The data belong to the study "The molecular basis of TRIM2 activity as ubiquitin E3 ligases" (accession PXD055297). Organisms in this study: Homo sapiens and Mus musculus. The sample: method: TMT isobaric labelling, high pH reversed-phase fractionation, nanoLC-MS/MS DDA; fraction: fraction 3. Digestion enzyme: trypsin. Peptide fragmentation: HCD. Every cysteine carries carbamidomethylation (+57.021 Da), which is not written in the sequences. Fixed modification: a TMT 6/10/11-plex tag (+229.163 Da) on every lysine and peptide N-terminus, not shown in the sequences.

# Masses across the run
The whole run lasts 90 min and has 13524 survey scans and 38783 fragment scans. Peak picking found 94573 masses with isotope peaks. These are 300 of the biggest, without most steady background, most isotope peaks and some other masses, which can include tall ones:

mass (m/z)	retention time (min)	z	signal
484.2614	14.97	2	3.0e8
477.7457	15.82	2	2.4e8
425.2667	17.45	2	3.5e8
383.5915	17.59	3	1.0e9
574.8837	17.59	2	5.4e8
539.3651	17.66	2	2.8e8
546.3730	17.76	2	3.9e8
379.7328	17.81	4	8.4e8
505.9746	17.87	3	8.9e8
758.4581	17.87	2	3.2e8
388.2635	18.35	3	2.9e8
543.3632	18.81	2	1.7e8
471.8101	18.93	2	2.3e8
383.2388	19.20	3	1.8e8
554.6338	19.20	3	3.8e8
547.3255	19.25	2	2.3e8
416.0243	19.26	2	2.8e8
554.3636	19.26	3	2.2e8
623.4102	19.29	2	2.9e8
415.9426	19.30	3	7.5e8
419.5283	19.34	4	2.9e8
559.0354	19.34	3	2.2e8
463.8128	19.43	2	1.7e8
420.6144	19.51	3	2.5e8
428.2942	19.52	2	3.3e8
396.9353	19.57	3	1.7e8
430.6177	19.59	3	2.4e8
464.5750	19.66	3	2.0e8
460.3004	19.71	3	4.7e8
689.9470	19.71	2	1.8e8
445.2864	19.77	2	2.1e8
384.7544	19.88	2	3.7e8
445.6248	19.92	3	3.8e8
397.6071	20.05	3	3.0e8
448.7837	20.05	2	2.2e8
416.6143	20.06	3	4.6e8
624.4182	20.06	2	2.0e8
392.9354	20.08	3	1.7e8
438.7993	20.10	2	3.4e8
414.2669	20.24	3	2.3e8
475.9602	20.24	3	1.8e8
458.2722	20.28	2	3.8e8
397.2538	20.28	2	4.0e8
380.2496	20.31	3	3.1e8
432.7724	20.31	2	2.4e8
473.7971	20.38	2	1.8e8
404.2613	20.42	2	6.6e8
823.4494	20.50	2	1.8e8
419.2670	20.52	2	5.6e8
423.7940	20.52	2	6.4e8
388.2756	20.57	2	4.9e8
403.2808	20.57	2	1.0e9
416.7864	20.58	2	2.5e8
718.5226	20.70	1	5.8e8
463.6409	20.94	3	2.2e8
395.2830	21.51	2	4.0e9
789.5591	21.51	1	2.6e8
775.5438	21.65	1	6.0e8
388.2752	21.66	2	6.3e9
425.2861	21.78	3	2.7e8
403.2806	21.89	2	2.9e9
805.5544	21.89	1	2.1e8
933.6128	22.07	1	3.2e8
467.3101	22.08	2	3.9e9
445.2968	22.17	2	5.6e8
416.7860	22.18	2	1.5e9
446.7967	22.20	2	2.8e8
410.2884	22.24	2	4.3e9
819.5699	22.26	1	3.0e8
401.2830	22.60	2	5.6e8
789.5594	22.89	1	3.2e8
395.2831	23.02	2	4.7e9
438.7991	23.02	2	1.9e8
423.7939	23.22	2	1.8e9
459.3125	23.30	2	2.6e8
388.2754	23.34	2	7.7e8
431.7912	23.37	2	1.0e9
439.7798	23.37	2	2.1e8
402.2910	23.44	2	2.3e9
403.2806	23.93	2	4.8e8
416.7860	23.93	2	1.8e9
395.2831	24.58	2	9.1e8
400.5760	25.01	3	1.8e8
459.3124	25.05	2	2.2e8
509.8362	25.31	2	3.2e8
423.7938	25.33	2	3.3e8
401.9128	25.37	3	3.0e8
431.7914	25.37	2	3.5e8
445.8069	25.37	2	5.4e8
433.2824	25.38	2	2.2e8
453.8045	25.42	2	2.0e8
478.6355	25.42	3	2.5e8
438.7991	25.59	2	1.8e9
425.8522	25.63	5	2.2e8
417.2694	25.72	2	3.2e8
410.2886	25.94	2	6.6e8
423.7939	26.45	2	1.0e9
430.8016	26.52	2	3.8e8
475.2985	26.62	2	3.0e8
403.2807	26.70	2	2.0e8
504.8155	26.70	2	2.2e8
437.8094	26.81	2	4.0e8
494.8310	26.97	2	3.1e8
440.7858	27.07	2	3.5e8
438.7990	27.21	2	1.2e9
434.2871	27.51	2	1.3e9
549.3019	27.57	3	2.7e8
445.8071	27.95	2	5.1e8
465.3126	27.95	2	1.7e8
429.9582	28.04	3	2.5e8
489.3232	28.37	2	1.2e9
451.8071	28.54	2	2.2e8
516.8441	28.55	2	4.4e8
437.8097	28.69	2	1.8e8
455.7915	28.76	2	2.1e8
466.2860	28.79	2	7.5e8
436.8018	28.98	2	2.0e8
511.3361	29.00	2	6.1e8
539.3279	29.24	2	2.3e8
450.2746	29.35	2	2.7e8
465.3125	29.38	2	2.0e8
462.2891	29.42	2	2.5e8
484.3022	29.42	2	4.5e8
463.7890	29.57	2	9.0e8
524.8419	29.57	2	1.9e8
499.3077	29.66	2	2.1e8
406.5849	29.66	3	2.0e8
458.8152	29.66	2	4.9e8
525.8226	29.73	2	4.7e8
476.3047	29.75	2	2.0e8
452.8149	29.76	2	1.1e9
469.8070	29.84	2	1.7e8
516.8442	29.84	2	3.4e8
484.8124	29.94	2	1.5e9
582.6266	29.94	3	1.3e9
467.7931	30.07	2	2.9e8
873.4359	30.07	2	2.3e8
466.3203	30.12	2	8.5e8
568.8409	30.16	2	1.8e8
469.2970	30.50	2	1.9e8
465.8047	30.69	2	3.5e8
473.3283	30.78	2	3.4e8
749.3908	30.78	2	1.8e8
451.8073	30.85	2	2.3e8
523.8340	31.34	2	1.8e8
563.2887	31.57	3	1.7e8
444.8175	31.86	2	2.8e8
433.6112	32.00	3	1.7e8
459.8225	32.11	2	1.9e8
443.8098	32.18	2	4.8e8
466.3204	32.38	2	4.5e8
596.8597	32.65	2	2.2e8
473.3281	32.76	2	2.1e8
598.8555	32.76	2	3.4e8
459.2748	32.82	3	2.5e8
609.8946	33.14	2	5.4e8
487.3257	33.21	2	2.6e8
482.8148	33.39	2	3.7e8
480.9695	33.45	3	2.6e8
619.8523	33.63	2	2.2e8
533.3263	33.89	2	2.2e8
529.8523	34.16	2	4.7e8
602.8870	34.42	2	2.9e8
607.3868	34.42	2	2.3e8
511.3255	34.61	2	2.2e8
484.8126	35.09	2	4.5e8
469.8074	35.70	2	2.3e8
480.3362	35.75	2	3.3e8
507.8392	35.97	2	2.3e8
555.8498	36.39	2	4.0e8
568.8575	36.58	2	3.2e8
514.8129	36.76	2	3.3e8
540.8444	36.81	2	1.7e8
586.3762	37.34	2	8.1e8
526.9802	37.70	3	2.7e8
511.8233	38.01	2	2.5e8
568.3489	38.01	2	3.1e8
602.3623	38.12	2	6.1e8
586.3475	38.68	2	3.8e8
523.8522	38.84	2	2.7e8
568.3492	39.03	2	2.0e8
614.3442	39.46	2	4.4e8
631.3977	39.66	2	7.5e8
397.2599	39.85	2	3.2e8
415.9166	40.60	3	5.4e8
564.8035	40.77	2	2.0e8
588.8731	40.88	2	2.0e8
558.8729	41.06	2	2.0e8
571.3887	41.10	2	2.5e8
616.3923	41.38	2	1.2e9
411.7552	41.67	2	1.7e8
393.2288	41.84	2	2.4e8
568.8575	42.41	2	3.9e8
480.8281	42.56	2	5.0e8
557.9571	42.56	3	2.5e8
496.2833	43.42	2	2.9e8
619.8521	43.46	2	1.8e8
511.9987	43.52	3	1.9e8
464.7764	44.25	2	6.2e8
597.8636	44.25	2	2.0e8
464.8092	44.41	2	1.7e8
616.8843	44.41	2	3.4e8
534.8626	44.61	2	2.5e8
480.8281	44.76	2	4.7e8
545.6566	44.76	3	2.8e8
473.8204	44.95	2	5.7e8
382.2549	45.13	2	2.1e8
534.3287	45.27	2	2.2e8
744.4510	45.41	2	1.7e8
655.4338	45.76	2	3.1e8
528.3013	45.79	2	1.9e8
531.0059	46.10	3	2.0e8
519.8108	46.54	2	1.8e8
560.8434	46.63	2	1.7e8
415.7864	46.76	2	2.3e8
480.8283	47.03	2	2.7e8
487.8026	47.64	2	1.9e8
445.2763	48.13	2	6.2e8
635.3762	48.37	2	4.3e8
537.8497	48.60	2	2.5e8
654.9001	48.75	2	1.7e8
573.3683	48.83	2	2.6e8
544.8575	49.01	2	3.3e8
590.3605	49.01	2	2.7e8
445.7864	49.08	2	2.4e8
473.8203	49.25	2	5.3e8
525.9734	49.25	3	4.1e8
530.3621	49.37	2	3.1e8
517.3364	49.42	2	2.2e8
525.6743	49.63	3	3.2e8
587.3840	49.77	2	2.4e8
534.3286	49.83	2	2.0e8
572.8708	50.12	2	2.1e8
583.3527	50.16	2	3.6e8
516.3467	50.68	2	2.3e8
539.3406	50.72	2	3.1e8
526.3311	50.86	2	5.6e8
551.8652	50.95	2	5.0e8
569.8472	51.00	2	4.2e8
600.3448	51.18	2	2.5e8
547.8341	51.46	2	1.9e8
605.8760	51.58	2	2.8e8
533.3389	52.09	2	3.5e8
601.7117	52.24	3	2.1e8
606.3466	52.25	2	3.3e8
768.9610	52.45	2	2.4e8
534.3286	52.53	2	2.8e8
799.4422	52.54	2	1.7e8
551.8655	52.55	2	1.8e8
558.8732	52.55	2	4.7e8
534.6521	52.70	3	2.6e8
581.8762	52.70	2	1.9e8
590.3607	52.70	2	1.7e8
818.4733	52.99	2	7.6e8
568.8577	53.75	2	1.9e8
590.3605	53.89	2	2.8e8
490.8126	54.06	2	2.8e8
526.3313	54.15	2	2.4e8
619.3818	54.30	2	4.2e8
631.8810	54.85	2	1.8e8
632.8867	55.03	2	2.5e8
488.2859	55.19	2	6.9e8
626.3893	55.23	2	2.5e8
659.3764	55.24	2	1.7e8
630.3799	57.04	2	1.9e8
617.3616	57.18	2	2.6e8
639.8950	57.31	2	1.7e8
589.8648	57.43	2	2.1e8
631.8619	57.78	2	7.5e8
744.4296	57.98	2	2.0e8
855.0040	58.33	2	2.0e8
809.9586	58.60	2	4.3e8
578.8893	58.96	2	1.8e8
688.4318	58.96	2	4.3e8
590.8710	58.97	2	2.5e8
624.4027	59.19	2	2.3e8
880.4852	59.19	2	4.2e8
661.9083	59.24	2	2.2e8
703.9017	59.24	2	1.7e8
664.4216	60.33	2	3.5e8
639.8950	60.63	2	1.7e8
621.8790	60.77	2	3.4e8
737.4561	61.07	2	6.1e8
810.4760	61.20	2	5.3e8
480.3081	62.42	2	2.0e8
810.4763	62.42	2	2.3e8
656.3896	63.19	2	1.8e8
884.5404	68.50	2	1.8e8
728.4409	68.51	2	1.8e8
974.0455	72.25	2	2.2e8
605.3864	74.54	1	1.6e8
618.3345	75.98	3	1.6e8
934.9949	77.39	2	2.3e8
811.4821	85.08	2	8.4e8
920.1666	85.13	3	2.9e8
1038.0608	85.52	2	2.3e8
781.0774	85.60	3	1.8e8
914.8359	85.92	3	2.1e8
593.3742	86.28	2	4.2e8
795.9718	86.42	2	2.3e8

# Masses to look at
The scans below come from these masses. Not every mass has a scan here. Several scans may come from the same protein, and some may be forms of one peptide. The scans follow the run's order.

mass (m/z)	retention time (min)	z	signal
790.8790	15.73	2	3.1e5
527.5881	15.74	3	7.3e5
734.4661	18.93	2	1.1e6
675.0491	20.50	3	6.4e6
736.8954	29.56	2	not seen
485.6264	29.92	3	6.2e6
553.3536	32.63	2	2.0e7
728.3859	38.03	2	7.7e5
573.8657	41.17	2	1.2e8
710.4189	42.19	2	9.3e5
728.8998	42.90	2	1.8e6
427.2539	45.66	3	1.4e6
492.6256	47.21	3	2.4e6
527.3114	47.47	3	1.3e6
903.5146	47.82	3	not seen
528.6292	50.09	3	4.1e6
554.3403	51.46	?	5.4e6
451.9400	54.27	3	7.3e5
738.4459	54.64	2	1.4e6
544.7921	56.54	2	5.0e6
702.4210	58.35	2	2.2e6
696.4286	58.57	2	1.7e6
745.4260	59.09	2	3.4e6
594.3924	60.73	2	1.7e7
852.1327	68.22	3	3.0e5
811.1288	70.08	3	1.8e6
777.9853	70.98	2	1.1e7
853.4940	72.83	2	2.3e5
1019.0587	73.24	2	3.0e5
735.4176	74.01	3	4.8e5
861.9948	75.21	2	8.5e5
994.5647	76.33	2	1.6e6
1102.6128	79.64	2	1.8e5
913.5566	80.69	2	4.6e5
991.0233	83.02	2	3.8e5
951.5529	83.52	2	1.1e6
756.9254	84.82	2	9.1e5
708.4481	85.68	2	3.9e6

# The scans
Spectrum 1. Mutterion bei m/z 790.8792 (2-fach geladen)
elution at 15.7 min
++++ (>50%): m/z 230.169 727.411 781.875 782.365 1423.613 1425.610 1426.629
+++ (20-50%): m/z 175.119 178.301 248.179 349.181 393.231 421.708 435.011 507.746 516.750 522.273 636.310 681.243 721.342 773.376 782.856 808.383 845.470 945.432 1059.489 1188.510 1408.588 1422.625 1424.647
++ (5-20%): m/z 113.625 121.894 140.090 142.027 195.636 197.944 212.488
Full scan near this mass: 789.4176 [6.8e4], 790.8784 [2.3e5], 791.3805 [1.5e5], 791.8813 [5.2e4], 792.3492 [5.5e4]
Suggested sequence: YENHSATAESSR
Assignment confidence: confident, 99%
Fragment annotation: 175.119 -> y1; 230.169 -> intact tag; 349.181 -> y3; 393.231 -> b1; 507.746 -> b7-H2O^2+; 516.750 -> b7^2+; 522.273 -> b2; 636.310 -> b3; 721.342 -> y7; 773.376 -> b4; 781.875 -> precursor-H2O^2+; 782.365 -> precursor-NH3^2+; 808.383 -> y8; 945.432 -> y9; 1059.489 -> y10; 1188.510 -> y11

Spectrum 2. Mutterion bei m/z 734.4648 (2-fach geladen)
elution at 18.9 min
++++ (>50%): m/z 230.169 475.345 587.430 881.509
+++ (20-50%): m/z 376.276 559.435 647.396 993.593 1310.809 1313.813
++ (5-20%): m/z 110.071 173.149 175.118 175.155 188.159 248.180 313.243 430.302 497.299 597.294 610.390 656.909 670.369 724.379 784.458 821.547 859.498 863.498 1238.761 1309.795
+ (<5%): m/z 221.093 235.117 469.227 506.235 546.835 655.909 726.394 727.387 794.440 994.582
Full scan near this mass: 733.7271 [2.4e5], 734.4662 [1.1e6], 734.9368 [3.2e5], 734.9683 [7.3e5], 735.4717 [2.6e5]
Suggested sequence: KPHGDVK
Assignment confidence: fairly confident, 95%
Fragment annotation: 110.071 -> imm(H); 230.169 -> intact tag; 376.276 -> y1; 475.345 -> y2; 497.299 -> b5^2+; 506.235 -> PHGDV internal; 546.835 -> b6^2+; 559.435 -> a1; 587.430 -> b1; 647.396 -> y4; 784.458 -> y5; 821.547 -> b3; 863.498 -> y6-H2O; 881.509 -> y6; 993.593 -> b5

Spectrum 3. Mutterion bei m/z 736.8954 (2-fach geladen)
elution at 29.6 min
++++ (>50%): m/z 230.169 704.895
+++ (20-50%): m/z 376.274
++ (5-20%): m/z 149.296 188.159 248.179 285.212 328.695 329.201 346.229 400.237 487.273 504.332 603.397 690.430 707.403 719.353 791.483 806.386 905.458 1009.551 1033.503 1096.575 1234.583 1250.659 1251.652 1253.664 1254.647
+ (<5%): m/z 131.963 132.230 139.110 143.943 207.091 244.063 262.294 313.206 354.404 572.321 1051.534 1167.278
Suggested sequence: M(+15.99)SSMTSVQK
Assignment confidence: confident, 99%
Fragment annotation: 230.169 -> intact tag; 376.274 -> y1; 400.237 -> b2-CH4SO; 504.332 -> y2; 603.397 -> y3; 690.430 -> y4; 704.895 -> precursor-CH4SO^2+; 719.353 -> b5-CH4SO; 791.483 -> y5; 806.386 -> b6-CH4SO; 905.458 -> b7-CH4SO; 1009.551 -> y7; 1096.575 -> y8

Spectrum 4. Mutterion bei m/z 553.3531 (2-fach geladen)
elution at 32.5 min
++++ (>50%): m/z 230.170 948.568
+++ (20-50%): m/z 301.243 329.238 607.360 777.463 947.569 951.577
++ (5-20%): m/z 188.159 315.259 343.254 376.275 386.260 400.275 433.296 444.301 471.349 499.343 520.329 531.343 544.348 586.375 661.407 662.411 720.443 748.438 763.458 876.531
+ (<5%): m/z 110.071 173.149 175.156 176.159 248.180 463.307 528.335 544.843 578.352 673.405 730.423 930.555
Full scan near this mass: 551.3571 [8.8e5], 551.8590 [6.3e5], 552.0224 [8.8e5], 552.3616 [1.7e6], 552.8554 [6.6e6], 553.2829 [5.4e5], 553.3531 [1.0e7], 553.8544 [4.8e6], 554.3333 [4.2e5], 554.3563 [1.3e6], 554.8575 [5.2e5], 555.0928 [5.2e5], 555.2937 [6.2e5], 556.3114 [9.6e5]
Suggested sequence: VGISSGK
Assignment confidence: confident, 99%
Fragment annotation: 230.170 -> intact tag; 301.243 -> a1; 329.238 -> b1; 376.275 -> y1; 386.260 -> b2; 433.296 -> y2; 471.349 -> a3; 499.343 -> b3; 520.329 -> y3; 544.348 -> precursor-H2O^2+; 544.843 -> precursor-NH3^2+; 586.375 -> b4; 607.360 -> y4; 673.405 -> b5; 720.443 -> y5; 730.423 -> b6; 777.463 -> y6

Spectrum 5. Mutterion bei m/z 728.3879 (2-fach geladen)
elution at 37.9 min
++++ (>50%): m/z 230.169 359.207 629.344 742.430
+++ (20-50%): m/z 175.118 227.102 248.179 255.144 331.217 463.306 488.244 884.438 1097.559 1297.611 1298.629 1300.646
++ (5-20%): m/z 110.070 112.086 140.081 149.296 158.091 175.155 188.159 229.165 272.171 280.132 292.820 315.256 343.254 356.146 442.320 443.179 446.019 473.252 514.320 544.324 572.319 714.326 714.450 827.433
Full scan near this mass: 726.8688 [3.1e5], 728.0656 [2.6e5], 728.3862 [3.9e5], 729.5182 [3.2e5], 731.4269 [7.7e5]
Suggested sequence: ENVGLPEESPR
Assignment confidence: confident, 99%
Fragment annotation: 112.086 -> imm(R-NH3); 158.091 -> y1-NH3; 175.118 -> y1; 227.102 -> PE internal; 230.169 -> intact tag; 255.144 -> y2-NH3; 272.171 -> y2; 331.217 -> a1; 356.146 -> PEE internal; 359.207 -> b1; 473.252 -> b2; 488.244 -> y4; 544.324 -> a3; 572.319 -> b3; 629.344 -> b4; 714.326 -> y6; 742.430 -> b5; 827.433 -> y7; 884.438 -> y8; 1097.559 -> b8

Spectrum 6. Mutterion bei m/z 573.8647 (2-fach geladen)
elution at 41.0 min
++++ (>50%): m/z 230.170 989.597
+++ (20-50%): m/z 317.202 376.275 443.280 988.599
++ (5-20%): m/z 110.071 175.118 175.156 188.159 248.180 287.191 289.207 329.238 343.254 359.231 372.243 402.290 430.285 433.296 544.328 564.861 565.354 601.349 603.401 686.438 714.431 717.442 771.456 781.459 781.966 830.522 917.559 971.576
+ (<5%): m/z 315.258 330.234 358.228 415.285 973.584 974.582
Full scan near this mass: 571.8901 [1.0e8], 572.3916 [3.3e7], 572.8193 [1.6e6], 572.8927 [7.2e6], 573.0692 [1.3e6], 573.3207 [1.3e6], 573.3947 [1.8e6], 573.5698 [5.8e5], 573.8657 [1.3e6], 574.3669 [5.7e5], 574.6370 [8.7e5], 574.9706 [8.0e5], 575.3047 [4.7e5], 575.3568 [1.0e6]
Suggested sequence: SINGLGK
Assignment confidence: confident, 99%
Fragment annotation: 230.170 -> intact tag; 289.207 -> a1; 317.202 -> b1; 376.275 -> y1; 402.290 -> a2; 415.285 -> y2-H2O; 430.285 -> b2; 433.296 -> y2; 544.328 -> b3; 564.861 -> precursor-H2O^2+; 565.354 -> precursor-NH3^2+; 601.349 -> b4; 603.401 -> y4; 686.438 -> a5; 714.431 -> b5; 717.442 -> y5; 771.456 -> b6; 830.522 -> y6

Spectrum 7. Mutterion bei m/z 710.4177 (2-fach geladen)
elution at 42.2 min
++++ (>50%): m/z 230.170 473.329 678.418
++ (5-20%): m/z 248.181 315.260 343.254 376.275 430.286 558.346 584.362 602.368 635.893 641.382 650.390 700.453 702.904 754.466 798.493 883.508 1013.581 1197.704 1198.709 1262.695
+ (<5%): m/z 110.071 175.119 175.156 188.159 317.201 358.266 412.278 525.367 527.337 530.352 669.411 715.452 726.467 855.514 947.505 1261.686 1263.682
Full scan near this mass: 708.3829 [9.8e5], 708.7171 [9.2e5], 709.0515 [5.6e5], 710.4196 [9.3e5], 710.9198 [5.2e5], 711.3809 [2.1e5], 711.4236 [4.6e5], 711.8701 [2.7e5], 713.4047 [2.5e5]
Suggested sequence: ISQM(+15.99)IEPK
Assignment confidence: confident, 99%
Fragment annotation: 230.170 -> intact tag; 315.260 -> a1; 343.254 -> b1; 358.266 -> y1-H2O; 376.275 -> y1; 412.278 -> b2-H2O; 430.286 -> b2; 473.329 -> y2; 530.352 -> a3; 558.346 -> b3; 584.362 -> y3-H2O; 602.368 -> y3; 641.382 -> b4-CH4SO; 678.418 -> precursor-CH4SO^2+; 715.452 -> y4; 754.466 -> b5-CH4SO; 798.493 -> y5-CH4SO; 883.508 -> b6-CH4SO; 947.505 -> b6; 1013.581 -> y7-CH4SO

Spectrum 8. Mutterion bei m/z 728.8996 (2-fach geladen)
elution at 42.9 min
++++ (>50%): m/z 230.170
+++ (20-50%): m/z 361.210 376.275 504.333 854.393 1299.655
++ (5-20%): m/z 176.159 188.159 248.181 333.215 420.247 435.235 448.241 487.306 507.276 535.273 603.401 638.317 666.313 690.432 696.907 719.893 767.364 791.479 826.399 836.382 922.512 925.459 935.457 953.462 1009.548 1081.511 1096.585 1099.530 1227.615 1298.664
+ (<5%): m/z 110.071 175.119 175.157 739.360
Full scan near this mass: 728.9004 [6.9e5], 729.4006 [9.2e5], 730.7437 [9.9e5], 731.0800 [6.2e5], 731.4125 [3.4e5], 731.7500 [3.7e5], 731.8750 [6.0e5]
Relative to scan 3, the neutral mass is about 15.99 Da lighter. Recurring here: scan 3's y1, y2, y3, y4, y5, y7 and y8.
Suggested sequence: MSSMTSVQK
Assignment confidence: confident, 99%
Fragment annotation: 230.170 -> intact tag; 333.215 -> a1; 361.210 -> b1; 376.275 -> y1; 420.247 -> a2; 448.241 -> b2; 487.306 -> y2-NH3; 504.333 -> y2; 507.276 -> a3; 535.273 -> b3; 603.401 -> y3; 638.317 -> a4; 666.313 -> b4; 690.432 -> y4; 719.893 -> precursor-H2O^2+; 739.360 -> a5; 767.364 -> b5; 791.479 -> y5; 826.399 -> a6; 836.382 -> b6-H2O; 854.393 -> b6; 922.512 -> y6; 925.459 -> a7; 935.457 -> b7-H2O; 953.462 -> b7; 1009.548 -> y7; 1081.511 -> b8; 1096.585 -> y8

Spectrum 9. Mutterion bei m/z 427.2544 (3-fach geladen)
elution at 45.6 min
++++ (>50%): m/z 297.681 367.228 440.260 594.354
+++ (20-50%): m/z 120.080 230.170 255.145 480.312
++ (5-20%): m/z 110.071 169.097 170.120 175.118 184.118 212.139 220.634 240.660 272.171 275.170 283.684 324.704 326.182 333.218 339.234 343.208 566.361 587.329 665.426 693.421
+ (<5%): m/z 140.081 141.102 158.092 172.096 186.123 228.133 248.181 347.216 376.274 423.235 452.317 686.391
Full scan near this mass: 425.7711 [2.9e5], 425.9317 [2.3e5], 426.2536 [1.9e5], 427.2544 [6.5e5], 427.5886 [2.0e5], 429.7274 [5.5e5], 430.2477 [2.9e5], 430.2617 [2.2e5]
Suggested sequence: HLNVFPAPR
Assignment confidence: confident, 99%
Fragment annotation: 110.071 -> imm(H); 120.080 -> imm(F); 141.102 -> PA-CO internal; 158.092 -> y1-NH3; 169.097 -> PA internal; 175.118 -> y1; 184.118 -> b1^2+; 220.634 -> y4^2+; 228.133 -> LN internal; 230.170 -> intact tag; 240.660 -> b2^2+; 255.145 -> y2-NH3; 272.171 -> y2; 297.681 -> b3^2+; 326.182 -> y3-NH3; 339.234 -> a1; 343.208 -> y3; 347.216 -> b4^2+; 367.228 -> b1; 423.235 -> y4-NH3; 440.260 -> y4; 452.317 -> a2; 480.312 -> b2; 566.361 -> a3; 587.329 -> y5; 594.354 -> b3; 665.426 -> a4; 686.391 -> y6; 693.421 -> b4

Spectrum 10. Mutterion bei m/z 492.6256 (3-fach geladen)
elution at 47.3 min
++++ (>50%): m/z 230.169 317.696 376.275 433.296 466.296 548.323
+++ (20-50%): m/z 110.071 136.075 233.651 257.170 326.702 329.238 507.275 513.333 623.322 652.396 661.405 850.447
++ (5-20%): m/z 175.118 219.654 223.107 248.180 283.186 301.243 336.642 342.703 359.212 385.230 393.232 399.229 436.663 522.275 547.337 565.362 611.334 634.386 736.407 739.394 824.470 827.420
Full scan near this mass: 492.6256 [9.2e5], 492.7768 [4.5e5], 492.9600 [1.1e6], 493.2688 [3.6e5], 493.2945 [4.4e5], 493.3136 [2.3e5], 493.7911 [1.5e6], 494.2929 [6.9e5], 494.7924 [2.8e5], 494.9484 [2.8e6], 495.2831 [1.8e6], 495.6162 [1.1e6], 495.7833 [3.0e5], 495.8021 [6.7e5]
Suggested sequence: VHVSYLDGK
Assignment confidence: confident, 99%
Fragment annotation: 110.071 -> imm(H); 136.075 -> imm(Y); 230.169 -> intact tag; 233.651 -> b2^2+; 283.186 -> b3^2+; 301.243 -> a1; 317.696 -> b4-H2O^2+; 326.702 -> b4^2+; 329.238 -> b1; 376.275 -> y1; 399.229 -> b5-H2O^2+; 433.296 -> y2; 466.296 -> b2; 548.323 -> y3; 565.362 -> b3; 634.386 -> b4-H2O; 652.396 -> b4; 661.405 -> y4; 824.470 -> y5

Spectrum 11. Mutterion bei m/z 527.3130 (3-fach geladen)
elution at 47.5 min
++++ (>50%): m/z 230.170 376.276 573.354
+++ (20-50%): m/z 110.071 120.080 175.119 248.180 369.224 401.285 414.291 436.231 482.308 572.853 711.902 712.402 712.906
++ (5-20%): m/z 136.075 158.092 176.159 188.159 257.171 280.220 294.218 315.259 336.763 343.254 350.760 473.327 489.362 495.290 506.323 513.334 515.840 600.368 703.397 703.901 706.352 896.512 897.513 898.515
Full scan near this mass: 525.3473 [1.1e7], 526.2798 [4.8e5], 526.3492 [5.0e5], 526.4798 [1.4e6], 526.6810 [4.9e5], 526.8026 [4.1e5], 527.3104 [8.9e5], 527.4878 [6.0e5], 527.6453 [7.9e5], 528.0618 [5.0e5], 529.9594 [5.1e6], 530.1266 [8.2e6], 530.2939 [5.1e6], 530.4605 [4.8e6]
Suggested sequence: KLTVEDFNR
Assignment confidence: confident, 98%
Fragment annotation: 120.080 -> imm(F); 158.092 -> y1-NH3; 175.119 -> y1; 230.170 -> intact tag; 294.218 -> b1^2+; 350.760 -> b2^2+; 401.285 -> b3^2+; 436.231 -> y3; 572.853 -> b6^2+; 573.354 -> b6^2+ isotope

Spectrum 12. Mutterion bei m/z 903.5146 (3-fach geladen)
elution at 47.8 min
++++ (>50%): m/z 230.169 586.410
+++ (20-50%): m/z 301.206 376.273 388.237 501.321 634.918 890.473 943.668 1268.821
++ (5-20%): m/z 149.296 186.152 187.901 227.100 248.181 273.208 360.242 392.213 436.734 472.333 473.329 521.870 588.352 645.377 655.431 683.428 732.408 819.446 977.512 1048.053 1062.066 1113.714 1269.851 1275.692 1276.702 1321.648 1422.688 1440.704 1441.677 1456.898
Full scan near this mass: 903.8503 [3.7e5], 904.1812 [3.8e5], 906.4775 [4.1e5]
Suggested sequence: ASISGSSASSTSSTPEVKPLK
Assignment confidence: confident, 99%
Fragment annotation: 227.100 -> PE internal; 230.169 -> intact tag; 273.208 -> a1; 301.206 -> b1; 360.242 -> a2; 376.273 -> y1; 388.237 -> b2; 472.333 -> y4^2+; 473.329 -> a3; 501.321 -> b3; 521.870 -> y5^2+; 586.410 -> y3; 588.352 -> b4; 634.918 -> y7^2+; 645.377 -> b5; 683.428 -> PEVK internal; 732.408 -> b6; 819.446 -> b7; 890.473 -> b8; 943.668 -> y4; 977.512 -> b9; 1062.066 -> b18^2+; 1268.821 -> y7; 1321.648 -> b13-H2O; 1422.688 -> b14-H2O; 1440.704 -> b14; 1456.898 -> y9

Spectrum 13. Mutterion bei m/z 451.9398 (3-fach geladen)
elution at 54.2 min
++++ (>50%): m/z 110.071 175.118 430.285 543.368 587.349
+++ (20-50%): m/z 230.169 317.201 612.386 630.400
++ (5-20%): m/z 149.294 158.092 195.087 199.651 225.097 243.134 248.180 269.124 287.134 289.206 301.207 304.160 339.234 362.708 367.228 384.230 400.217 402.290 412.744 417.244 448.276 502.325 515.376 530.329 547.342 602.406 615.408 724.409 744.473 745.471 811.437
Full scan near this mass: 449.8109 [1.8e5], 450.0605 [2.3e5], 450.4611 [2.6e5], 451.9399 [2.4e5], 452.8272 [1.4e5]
Suggested sequence: SLLSHGLLER
Assignment confidence: confident, 99%
Fragment annotation: 110.071 -> imm(H); 158.092 -> y1-NH3; 175.118 -> y1; 195.087 -> HG internal; 225.097 -> SH internal; 230.169 -> intact tag; 243.134 -> LE internal; 287.134 -> y2-NH3; 289.206 -> a1; 304.160 -> y2; 317.201 -> b1; 362.708 -> y6^2+; 384.230 -> b5^2+; 400.217 -> y3-NH3; 402.290 -> a2; 412.744 -> b6^2+; 417.244 -> y3; 430.285 -> b2; 515.376 -> a3; 530.329 -> y4; 543.368 -> b3; 587.349 -> y5; 602.406 -> a4; 612.386 -> b4-H2O; 630.400 -> b4; 724.409 -> y6; 811.437 -> y7

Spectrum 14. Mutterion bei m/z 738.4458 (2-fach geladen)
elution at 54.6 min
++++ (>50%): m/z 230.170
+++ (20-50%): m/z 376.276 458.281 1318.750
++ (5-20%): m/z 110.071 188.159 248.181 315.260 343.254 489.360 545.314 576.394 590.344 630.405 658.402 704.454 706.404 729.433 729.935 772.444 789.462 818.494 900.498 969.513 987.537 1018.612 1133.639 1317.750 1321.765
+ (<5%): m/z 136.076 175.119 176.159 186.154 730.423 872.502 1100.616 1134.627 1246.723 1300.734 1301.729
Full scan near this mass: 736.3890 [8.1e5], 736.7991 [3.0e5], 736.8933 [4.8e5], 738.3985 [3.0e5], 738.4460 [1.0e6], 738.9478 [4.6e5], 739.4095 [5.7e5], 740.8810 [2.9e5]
Suggested sequence: IN(+0.98)SLNQSIK
Assignment confidence: confident, 99%
Fragment annotation: 230.170 -> intact tag; 315.260 -> a1; 343.254 -> b1; 376.276 -> y1; 458.281 -> b2; 489.360 -> y2; 545.314 -> b3; 576.394 -> y3; 630.405 -> a4; 658.402 -> b4; 704.454 -> y4; 729.935 -> precursor-NH3^2+; 772.444 -> b5; 818.494 -> y5; 872.502 -> a6; 900.498 -> b6; 969.513 -> b7-H2O; 987.537 -> b7; 1018.612 -> y7; 1100.616 -> b8; 1133.639 -> y8

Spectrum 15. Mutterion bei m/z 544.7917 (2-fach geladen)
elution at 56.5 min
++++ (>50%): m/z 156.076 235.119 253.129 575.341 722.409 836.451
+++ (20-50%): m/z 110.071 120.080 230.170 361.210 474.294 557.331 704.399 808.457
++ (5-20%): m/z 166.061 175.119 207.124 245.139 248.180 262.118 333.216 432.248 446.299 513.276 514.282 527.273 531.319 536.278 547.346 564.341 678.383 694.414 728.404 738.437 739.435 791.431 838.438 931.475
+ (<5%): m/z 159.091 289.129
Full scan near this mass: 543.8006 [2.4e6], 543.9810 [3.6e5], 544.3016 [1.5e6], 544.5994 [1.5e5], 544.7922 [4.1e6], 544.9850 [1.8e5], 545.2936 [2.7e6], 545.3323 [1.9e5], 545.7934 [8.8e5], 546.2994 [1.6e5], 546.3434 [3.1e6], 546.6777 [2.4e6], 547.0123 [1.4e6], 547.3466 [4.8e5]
Suggested sequence: MLTFNPH
Assignment confidence: confident, 99%
Fragment annotation: 110.071 -> imm(H); 120.080 -> imm(F); 156.076 -> y1; 230.170 -> intact tag; 235.119 -> y2-H2O; 253.129 -> y2; 262.118 -> FN internal; 333.216 -> a1; 361.210 -> b1; 446.299 -> a2; 474.294 -> b2; 536.278 -> precursor-NH3^2+; 547.346 -> a3; 557.331 -> b3-H2O; 575.341 -> b3; 694.414 -> a4; 704.399 -> b4-H2O; 722.409 -> b4; 808.457 -> a5; 836.451 -> b5

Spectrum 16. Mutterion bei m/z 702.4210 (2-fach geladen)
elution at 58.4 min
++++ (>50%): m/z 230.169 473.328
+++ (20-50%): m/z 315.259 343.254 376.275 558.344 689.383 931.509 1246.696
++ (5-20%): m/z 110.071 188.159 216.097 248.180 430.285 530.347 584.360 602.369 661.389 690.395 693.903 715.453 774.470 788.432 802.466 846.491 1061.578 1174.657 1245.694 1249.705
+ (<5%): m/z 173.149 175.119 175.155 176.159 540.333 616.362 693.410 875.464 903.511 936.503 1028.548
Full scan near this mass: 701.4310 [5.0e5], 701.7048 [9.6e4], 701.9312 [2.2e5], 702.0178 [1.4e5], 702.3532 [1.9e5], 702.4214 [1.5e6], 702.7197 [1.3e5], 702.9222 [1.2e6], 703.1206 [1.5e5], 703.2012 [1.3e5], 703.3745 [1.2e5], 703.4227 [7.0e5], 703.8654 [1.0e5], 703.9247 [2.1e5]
Compared with scan 7, this peptide measures about 15.99 Da lighter. Shared peaks include scan 7's b1, b2, b3, y1, y2, y3 and y4. Shifted by that mass: that scan's b6 to 931.509.
Suggested sequence: ISQMIEPK
Assignment confidence: confident, 99%
Fragment annotation: 216.097 -> SQ internal; 230.169 -> intact tag; 315.259 -> a1; 343.254 -> b1; 376.275 -> y1; 430.285 -> b2; 473.328 -> y2; 530.347 -> a3; 540.333 -> b3-H2O; 558.344 -> b3; 584.360 -> y3-H2O; 602.369 -> y3; 661.389 -> a4; 689.383 -> b4; 693.410 -> precursor-H2O^2+; 693.903 -> precursor-NH3^2+; 715.453 -> y4; 774.470 -> a5; 802.466 -> b5; 846.491 -> y5; 903.511 -> a6; 931.509 -> b6; 1061.578 -> y7

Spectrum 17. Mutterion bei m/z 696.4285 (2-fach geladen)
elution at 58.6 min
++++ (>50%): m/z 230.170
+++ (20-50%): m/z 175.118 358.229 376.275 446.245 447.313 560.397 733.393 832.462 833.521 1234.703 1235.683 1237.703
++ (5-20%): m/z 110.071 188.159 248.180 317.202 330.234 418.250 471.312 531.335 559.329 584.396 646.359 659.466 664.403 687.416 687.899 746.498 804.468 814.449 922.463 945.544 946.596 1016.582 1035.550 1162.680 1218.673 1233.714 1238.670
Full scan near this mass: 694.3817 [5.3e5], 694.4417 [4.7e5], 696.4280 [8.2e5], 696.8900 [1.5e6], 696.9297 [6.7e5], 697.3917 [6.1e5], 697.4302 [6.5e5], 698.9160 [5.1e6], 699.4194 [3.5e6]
Suggested sequence: SEISSVLAK
Assignment confidence: confident, 99%
Fragment annotation: 230.170 -> intact tag; 317.202 -> b1; 330.234 -> y4^2+; 376.275 -> y1; 418.250 -> a2; 446.245 -> b2; 447.313 -> y2; 531.335 -> a3; 559.329 -> b3; 560.397 -> y3; 646.359 -> b4; 659.466 -> y4; 687.416 -> precursor-H2O^2+; 733.393 -> b5; 746.498 -> y5; 804.468 -> a6; 814.449 -> b6-H2O; 832.462 -> b6; 833.521 -> y6; 945.544 -> b7; 1016.582 -> b8

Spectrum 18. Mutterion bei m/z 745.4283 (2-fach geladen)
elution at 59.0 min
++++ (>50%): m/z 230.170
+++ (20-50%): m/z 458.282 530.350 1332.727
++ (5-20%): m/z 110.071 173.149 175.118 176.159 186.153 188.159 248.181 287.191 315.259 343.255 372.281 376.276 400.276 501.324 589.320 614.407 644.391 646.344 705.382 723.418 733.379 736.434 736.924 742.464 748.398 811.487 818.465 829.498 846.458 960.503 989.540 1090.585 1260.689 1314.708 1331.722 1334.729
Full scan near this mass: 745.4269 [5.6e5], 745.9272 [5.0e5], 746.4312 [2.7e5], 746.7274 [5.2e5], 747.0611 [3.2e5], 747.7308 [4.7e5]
Suggested sequence: GITLQSITGSQR
Assignment confidence: confident, 99%
Fragment annotation: 175.118 -> y1; 230.170 -> intact tag; 287.191 -> b1; 372.281 -> a2; 400.276 -> b2; 501.324 -> b3; 614.407 -> b4; 736.434 -> precursor-H2O^2+; 736.924 -> precursor-NH3^2+; 742.464 -> b5; 748.398 -> y7; 811.487 -> b6-H2O; 829.498 -> b6; 989.540 -> y9; 1090.585 -> y10

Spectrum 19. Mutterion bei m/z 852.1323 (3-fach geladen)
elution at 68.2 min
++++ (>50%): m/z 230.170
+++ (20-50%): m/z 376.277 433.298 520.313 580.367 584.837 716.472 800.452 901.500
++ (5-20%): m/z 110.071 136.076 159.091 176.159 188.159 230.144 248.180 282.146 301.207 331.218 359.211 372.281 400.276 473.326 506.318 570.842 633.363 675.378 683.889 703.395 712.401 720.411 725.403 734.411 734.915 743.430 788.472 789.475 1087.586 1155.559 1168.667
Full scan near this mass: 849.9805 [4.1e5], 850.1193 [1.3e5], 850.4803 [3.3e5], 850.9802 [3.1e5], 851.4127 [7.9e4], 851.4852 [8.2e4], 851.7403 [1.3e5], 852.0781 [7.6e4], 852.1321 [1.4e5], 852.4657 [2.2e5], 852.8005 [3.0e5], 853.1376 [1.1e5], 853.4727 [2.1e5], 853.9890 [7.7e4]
Suggested sequence: EKPPEEPTTWTGYFGK
Assignment confidence: confident, 99%
Fragment annotation: 136.076 -> imm(Y); 159.091 -> imm(W); 230.170 -> intact tag; 331.218 -> a1; 359.211 -> b1; 376.277 -> y1; 433.298 -> y2; 520.313 -> b5^2+; 580.367 -> y3; 584.837 -> b6^2+; 633.363 -> b7^2+; 675.378 -> b8-NH3^2+; 683.889 -> b8^2+; 716.472 -> b2; 725.403 -> b9-H2O^2+; 734.411 -> b9^2+; 734.915 -> b9^2+ isotope; 743.430 -> y4; 800.452 -> y5; 901.500 -> y6; 1087.586 -> y7; 1168.667 -> b6

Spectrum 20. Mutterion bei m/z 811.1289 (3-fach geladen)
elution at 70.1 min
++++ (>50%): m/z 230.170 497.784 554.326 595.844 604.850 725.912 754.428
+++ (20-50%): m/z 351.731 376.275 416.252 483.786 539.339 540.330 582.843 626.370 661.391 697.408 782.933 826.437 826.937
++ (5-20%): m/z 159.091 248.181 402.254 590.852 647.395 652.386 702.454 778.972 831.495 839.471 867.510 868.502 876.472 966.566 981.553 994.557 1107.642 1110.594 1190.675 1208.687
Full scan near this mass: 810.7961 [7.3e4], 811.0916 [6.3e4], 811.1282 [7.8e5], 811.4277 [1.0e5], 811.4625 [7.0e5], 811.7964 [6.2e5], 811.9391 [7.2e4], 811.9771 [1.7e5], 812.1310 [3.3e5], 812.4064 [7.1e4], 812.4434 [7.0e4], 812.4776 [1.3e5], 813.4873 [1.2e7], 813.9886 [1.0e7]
Suggested sequence: KDEYITIENLGASYK
Assignment confidence: confident, 99%
Fragment annotation: 230.170 -> intact tag; 351.731 -> b2^2+; 376.275 -> y1; 416.252 -> b3^2+; 497.784 -> b4^2+; 539.339 -> y2; 554.326 -> b5^2+; 595.844 -> b6-H2O^2+; 604.850 -> b6^2+; 626.370 -> y3; 652.386 -> b7-H2O^2+; 661.391 -> b7^2+; 697.408 -> y4; 702.454 -> b2; 725.912 -> b8^2+; 754.428 -> y5; 782.933 -> b9^2+; 831.495 -> b3; 839.471 -> b10^2+; 867.510 -> y6; 966.566 -> a4; 981.553 -> y7; 994.557 -> b4; 1107.642 -> b5; 1110.594 -> y8; 1190.675 -> b6-H2O; 1208.687 -> b6

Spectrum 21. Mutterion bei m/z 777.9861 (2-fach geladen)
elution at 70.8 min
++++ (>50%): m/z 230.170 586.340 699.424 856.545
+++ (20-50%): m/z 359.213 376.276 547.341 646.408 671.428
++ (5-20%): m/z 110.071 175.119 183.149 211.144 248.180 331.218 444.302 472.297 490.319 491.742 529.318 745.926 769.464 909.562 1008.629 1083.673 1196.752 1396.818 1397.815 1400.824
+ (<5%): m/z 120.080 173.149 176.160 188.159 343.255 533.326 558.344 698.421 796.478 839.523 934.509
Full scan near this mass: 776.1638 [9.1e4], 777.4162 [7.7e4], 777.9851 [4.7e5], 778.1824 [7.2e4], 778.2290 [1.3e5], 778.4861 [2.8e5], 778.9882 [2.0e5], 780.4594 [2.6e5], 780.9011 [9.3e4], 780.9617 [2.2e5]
Suggested sequence: ELGGIPIVGNK
Assignment confidence: confident, 99%
Fragment annotation: 183.149 -> IP-CO internal; 211.144 -> IP internal; 230.170 -> intact tag; 331.218 -> a1; 359.213 -> b1; 376.276 -> y1; 444.302 -> a2; 472.297 -> b2; 490.319 -> y2; 529.318 -> b3; 547.341 -> y3; 558.344 -> a4; 586.340 -> b4; 646.408 -> y4; 671.428 -> a5; 699.424 -> b5; 769.464 -> precursor-NH3^2+; 796.478 -> b6; 839.523 -> y6-NH3; 856.545 -> y6; 909.562 -> b7; 1008.629 -> b8; 1083.673 -> y9; 1196.752 -> y10

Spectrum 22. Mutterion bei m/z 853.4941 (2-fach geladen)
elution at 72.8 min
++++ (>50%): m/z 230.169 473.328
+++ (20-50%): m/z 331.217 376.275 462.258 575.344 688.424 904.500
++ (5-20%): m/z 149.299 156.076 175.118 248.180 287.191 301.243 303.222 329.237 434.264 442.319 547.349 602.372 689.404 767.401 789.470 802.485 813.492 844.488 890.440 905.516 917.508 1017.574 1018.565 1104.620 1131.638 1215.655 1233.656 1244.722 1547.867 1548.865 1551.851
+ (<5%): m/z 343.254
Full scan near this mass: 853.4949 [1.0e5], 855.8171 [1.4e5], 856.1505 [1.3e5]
Suggested sequence: TMLLTDISEPK
Assignment confidence: confident, 99%
Fragment annotation: 230.169 -> intact tag; 303.222 -> a1; 331.217 -> b1; 376.275 -> y1; 434.264 -> a2; 462.258 -> b2; 473.328 -> y2; 547.349 -> a3; 575.344 -> b3; 602.372 -> y3; 688.424 -> b4; 689.404 -> y4; 789.470 -> b5; 802.485 -> y5; 844.488 -> precursor-H2O^2+; 904.500 -> b6; 917.508 -> y6; 1017.574 -> b7; 1018.565 -> y7; 1104.620 -> b8; 1131.638 -> y8; 1215.655 -> b9-H2O; 1233.656 -> b9; 1244.722 -> y9

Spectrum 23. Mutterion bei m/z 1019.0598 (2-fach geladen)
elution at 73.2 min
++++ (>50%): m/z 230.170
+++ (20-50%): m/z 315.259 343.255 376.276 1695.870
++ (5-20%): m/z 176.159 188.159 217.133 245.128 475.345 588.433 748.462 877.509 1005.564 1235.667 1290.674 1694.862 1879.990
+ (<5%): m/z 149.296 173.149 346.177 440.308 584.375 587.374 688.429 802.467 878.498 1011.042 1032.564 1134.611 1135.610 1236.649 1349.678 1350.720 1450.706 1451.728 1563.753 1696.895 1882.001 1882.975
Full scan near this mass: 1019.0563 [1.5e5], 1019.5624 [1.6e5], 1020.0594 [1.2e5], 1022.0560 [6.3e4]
Suggested sequence: LPFTNTEQECLVK
Assignment confidence: confident, 99%
Fragment annotation: 217.133 -> PF-CO internal; 230.170 -> intact tag; 245.128 -> PF internal; 315.259 -> a1; 343.255 -> b1; 346.177 -> PFT internal; 376.276 -> y1; 440.308 -> b2; 475.345 -> y2; 587.374 -> b3; 588.433 -> y3; 688.429 -> b4; 748.462 -> y4; 802.467 -> b5; 877.509 -> y5; 1005.564 -> y6; 1032.564 -> b7; 1134.611 -> y7; 1235.667 -> y8; 1349.678 -> y9; 1694.862 -> y12

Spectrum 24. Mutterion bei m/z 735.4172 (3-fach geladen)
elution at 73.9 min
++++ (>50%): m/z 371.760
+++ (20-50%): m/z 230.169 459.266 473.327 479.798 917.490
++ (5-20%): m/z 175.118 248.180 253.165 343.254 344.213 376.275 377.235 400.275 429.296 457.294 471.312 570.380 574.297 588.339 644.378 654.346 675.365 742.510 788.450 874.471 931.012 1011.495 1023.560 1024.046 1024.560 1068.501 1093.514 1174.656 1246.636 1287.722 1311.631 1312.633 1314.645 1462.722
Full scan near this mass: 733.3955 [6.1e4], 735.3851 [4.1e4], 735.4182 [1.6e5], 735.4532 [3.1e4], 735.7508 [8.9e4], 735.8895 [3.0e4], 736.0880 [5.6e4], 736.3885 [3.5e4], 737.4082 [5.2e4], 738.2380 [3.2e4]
Suggested sequence: NLMSLELTDTDIRPK
Assignment confidence: confident, 99%
Fragment annotation: 230.169 -> intact tag; 344.213 -> b1; 371.760 -> y4^2+; 376.275 -> y1; 429.296 -> a2; 457.294 -> b2; 473.327 -> y2; 479.798 -> y6^2+; 588.339 -> b3; 644.378 -> y9^2+; 675.365 -> b4; 742.510 -> y4; 788.450 -> b5; 874.471 -> y13^2+; 917.490 -> b6; 931.012 -> y14^2+; 1174.656 -> y8; 1246.636 -> b9; 1287.722 -> y9; 1462.722 -> b11

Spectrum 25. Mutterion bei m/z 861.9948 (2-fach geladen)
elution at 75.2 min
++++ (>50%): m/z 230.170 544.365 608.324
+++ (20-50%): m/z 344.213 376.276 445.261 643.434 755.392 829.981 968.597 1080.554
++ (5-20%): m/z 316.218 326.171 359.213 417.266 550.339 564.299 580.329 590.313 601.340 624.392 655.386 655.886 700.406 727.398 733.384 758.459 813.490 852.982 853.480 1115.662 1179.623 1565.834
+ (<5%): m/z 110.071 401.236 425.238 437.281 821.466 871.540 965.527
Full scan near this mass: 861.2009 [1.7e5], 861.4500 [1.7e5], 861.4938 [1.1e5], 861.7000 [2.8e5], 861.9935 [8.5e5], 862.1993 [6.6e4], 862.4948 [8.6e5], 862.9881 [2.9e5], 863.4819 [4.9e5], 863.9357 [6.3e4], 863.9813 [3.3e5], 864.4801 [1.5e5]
Suggested sequence: NTYFPLDVPAK
Assignment confidence: confident, 99%
Fragment annotation: 230.170 -> intact tag; 316.218 -> a1; 326.171 -> PLD internal; 344.213 -> b1; 376.276 -> y1; 417.266 -> a2; 425.238 -> PLDV internal; 445.261 -> b2; 544.365 -> y3; 580.329 -> a3; 590.313 -> b3-H2O; 608.324 -> b3; 643.434 -> y4; 727.398 -> a4; 755.392 -> b4; 758.459 -> y5; 852.982 -> precursor-H2O^2+; 853.480 -> precursor-NH3^2+; 871.540 -> y6; 965.527 -> b6; 968.597 -> y7; 1080.554 -> b7; 1115.662 -> y8; 1179.623 -> b8

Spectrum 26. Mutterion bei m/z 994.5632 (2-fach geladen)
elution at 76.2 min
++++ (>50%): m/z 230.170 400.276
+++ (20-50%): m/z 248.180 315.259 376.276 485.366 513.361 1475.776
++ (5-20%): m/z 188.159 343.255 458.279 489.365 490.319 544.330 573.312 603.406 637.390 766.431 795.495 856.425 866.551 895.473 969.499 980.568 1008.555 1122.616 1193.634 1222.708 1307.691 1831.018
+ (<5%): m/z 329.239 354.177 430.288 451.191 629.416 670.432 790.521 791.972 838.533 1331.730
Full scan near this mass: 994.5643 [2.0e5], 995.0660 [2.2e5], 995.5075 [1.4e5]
Suggested sequence: IGLPANANLEEFNK
Assignment confidence: confident, 99%
Fragment annotation: 230.170 -> intact tag; 315.259 -> a1; 343.255 -> b1; 354.177 -> PANA internal; 376.276 -> y1; 400.276 -> b2; 485.366 -> a3; 490.319 -> y2; 513.361 -> b3; 637.390 -> y3; 766.431 -> y4; 795.495 -> b6; 895.473 -> y5; 980.568 -> b8; 1008.555 -> y6; 1122.616 -> y7; 1193.634 -> y8; 1222.708 -> b10; 1307.691 -> y9; 1475.776 -> y11

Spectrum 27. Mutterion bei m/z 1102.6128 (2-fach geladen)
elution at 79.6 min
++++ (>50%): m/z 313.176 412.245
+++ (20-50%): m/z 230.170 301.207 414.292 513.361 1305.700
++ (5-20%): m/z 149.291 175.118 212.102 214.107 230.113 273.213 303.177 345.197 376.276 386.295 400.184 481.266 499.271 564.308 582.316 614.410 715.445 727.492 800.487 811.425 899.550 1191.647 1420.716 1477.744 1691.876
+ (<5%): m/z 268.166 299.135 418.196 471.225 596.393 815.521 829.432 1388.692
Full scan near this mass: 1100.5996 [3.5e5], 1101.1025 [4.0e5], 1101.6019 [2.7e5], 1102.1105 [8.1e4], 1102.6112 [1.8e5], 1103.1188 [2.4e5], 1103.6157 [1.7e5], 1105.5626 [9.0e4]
Suggested sequence: ALVTLGN(+0.98)NAAFSTNQAIIR
Assignment confidence: confident, 98%
Fragment annotation: 175.118 -> y1; 230.170 -> intact tag; 273.213 -> a1; 301.207 -> b1; 386.295 -> a2; 400.184 -> LGN(+0.98)N internal; 414.292 -> b2; 513.361 -> b3; 596.393 -> b4-H2O; 614.410 -> b4; 727.492 -> b5; 899.550 -> b7; 1191.647 -> y11; 1305.700 -> y12; 1420.716 -> y13; 1477.744 -> y14; 1691.876 -> y16

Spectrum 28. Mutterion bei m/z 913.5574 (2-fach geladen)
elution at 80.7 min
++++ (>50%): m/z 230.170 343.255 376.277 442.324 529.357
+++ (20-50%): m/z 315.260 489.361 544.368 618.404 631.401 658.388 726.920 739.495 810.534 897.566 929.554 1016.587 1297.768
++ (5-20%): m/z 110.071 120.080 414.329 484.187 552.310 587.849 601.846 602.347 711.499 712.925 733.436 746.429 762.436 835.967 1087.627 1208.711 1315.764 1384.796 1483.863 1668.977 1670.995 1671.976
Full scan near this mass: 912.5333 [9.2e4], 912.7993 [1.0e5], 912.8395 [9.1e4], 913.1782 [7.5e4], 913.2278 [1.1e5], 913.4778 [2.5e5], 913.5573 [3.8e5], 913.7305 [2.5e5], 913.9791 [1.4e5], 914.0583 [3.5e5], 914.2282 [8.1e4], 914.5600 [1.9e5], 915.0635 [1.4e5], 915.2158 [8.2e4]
Suggested sequence: LVSPLASPVDEIK
Assignment confidence: confident, 99%
Fragment annotation: 230.170 -> intact tag; 315.260 -> a1; 343.255 -> b1; 376.277 -> y1; 414.329 -> a2; 442.324 -> b2; 489.361 -> y2; 529.357 -> b3; 618.404 -> y3; 711.499 -> a5; 733.436 -> y4; 739.495 -> b5; 810.534 -> b6; 897.566 -> b7; 929.554 -> y6; 1016.587 -> y7; 1087.627 -> y8; 1208.711 -> b10; 1297.768 -> y10; 1384.796 -> y11; 1483.863 -> y12
Another precursor seems to contribute: DKENTGVLHAFPPCEFSQQFLDSPAK (4+), giving 544.368 -> y3; 631.401 -> y4; 746.429 -> y5; 1315.764 -> b8

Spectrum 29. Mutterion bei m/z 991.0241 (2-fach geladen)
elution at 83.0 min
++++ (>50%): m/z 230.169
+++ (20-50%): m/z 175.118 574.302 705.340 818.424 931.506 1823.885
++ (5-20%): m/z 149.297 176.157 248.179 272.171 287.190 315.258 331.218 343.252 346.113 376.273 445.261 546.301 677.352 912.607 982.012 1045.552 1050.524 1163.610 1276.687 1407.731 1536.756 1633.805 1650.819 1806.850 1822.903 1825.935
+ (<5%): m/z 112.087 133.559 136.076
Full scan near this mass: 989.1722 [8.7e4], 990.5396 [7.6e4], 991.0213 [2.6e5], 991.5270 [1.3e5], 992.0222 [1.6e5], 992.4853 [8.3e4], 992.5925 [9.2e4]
Suggested sequence: TNEMLLNFNNLSSVR
Assignment confidence: confident, 99%
Fragment annotation: 112.087 -> imm(R-NH3); 175.118 -> y1; 230.169 -> intact tag; 331.218 -> b1; 445.261 -> b2; 546.301 -> a3; 574.302 -> b3; 705.340 -> b4; 818.424 -> b5; 931.506 -> b6; 982.012 -> precursor-H2O^2+; 1045.552 -> b7; 1050.524 -> y9; 1163.610 -> y10; 1276.687 -> y11; 1407.731 -> y12; 1536.756 -> y13; 1633.805 -> y14-NH3; 1650.819 -> y14

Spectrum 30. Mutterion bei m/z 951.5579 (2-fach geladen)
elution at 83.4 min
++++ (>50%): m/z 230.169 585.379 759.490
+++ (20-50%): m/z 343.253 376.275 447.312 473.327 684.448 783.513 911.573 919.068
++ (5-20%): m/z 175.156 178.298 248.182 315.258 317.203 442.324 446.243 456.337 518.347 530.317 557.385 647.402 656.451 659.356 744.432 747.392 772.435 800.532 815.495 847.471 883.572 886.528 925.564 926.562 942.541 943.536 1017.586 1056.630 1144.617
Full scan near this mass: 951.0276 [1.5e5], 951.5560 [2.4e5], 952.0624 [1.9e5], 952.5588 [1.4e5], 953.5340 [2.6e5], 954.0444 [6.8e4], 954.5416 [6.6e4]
Suggested sequence: SVNEILGLAESSPK
Assignment confidence: fairly confident, 90%
Fragment annotation: 230.169 -> intact tag; 317.203 -> b1; 376.275 -> y1; 473.327 -> y2; 530.317 -> b3; 647.402 -> y4; 659.356 -> b4; 772.435 -> b5; 847.471 -> y6; 942.541 -> b7; 943.536 -> y7-NH3; 1017.586 -> y8

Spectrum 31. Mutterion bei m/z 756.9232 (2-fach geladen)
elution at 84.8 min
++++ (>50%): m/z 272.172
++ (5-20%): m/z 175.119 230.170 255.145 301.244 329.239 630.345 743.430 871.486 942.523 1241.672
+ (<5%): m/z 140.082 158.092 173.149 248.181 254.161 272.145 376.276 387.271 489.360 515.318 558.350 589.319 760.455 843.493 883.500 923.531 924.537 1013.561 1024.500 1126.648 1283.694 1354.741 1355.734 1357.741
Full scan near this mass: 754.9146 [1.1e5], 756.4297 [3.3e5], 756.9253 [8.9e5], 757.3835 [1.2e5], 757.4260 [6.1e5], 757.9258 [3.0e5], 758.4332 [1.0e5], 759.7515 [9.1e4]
Suggested sequence: VWDLQAALDPR
Assignment confidence: confident, 99%
Fragment annotation: 158.092 -> y1-NH3; 175.119 -> y1; 230.170 -> intact tag; 254.161 -> y2-H2O; 255.145 -> y2-NH3; 272.172 -> y2; 301.244 -> a1; 329.239 -> b1; 515.318 -> b2; 630.345 -> b3; 743.430 -> b4; 843.493 -> a5; 871.486 -> b5; 883.500 -> y8; 942.523 -> b6; 1013.561 -> b7; 1126.648 -> b8; 1241.672 -> b9

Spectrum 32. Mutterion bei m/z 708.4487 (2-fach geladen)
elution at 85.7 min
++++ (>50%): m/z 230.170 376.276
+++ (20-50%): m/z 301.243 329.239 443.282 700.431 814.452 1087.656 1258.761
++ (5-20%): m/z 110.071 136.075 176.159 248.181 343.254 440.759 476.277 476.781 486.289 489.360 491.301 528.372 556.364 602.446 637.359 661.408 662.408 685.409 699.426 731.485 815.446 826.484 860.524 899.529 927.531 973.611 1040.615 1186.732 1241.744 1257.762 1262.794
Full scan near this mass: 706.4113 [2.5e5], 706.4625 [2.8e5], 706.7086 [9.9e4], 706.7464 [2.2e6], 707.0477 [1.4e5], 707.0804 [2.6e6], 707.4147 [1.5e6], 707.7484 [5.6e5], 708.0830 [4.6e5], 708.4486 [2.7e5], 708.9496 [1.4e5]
Suggested sequence: VNIEELLK
Assignment confidence: confident, 99%
Fragment annotation: 230.170 -> intact tag; 301.243 -> a1; 329.239 -> b1; 376.276 -> y1; 443.282 -> b2; 489.360 -> y2; 528.372 -> a3; 556.364 -> b3; 602.446 -> y3; 685.409 -> b4; 731.485 -> y4; 814.452 -> b5; 860.524 -> y5; 927.531 -> b6; 973.611 -> y6; 1040.615 -> b7; 1087.656 -> y7

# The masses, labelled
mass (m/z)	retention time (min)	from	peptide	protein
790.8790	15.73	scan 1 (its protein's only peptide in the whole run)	YENHSATAESSR	PTPRK (rests on one peptide)
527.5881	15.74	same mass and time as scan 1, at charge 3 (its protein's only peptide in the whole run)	YENHSATAESSR	PTPRK (rests on one peptide)
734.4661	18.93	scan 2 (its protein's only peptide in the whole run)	KPHGDVK	Ralgapa1 (rests on one peptide)
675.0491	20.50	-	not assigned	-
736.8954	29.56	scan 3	M(+15.99)SSMTSVQK	Ddx31
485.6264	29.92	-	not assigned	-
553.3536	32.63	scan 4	VGISSGK	Trnt1
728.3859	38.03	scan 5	ENVGLPEESPR	Ahctf1
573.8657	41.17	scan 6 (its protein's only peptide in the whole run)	SINGLGK	Zng1 (rests on one peptide)
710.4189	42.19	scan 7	ISQM(+15.99)IEPK	Dzip3
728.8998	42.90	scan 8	MSSMTSVQK	Ddx31
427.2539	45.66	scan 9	HLNVFPAPR	Dzip3
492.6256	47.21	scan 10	VHVSYLDGK	Taf6l
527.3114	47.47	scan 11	KLTVEDFNR	Taf6l
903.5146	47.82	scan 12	ASISGSSASSTSSTPEVKPLK	Agfg1
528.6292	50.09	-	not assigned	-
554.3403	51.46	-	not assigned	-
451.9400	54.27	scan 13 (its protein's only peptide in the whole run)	SLLSHGLLER	Hnrnpll (rests on one peptide)
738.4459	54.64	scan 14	IN(+0.98)SLNQSIK	Armc10
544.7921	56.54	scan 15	MLTFNPH	Mapk1 (or a close relative)
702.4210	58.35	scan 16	ISQMIEPK	Dzip3
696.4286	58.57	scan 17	SEISSVLAK	Ddx31
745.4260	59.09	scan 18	GITLQSITGSQR	Dzip3
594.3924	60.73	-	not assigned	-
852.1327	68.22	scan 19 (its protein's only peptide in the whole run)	EKPPEEPTTWTGYFGK	Wipi2 (rests on one peptide)
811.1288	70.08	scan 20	KDEYITIENLGASYK	Dzip3
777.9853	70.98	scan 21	ELGGIPIVGNK	Armc10
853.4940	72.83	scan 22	TMLLTDISEPK	Ahctf1
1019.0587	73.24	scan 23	LPFTNTEQECLVK	Ahctf1
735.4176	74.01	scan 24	NLMSLELTDTDIRPK	Dzip3
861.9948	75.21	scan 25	NTYFPLDVPAK	Ahctf1
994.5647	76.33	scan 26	IGLPANANLEEFNK	Trnt1
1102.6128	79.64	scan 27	ALVTLGN(+0.98)NAAFSTNQAIIR	Armc10
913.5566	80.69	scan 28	LVSPLASPVDEIK	Ahctf1
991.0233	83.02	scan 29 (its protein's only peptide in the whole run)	TNEMLLNFNNLSSVR	Kxd1 (rests on one peptide)
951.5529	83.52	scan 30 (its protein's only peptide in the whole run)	SVNEILGLAESSPK	Caap1 (rests on one peptide)
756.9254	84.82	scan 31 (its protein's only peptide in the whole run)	VWDLQAALDPR	Fbxw11 (rests on one peptide)
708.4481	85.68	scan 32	VNIEELLK	Ahctf1

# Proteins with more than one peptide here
- Scans 3, 8 and 17: 2 peptides of ATP-dependent DNA helicase DDX31 (Ddx31, Q6NZQ2). These scans cover residues 25-33 and 124-132 of its 687 residues.
- Scans 4 and 26: 2 peptides of CCA tRNA nucleotidyltransferase 1, mitochondrial (Trnt1, Q8K1J6). These scans cover residues 267-280 and 396-402 of its 434 residues.
- Scans 5, 22, 23, 25, 28 and 32: 6 peptides of Protein ELYS (Ahctf1, Q8CJF7). These scans cover residues 903-910, 928-940, 1281-1291, 1499-1509, 2080-2090 and 2196-2208 of its 2243 residues.
- Scans 7, 9, 16, 18, 20 and 24: 5 peptides of E3 ubiquitin-protein ligase DZIP3 (Dzip3, Q7TPV2). These scans cover residues 344-373, 477-485, 588-599 and 1082-1089 of its 1204 residues.
- Scans 10 and 11: 2 peptides of TAF6-like RNA polymerase II p300/CBP-associated factor-associated factor 65 kDa subunit 6L (Taf6l, Q8R2K4). These scans cover residues 62-70 and 129-137 of its 616 residues.
- Scans 14, 21 and 27: 3 peptides of Armadillo repeat-containing protein 10 (Armc10, Q9D0L7). These scans cover residues 80-118 of its 306 residues.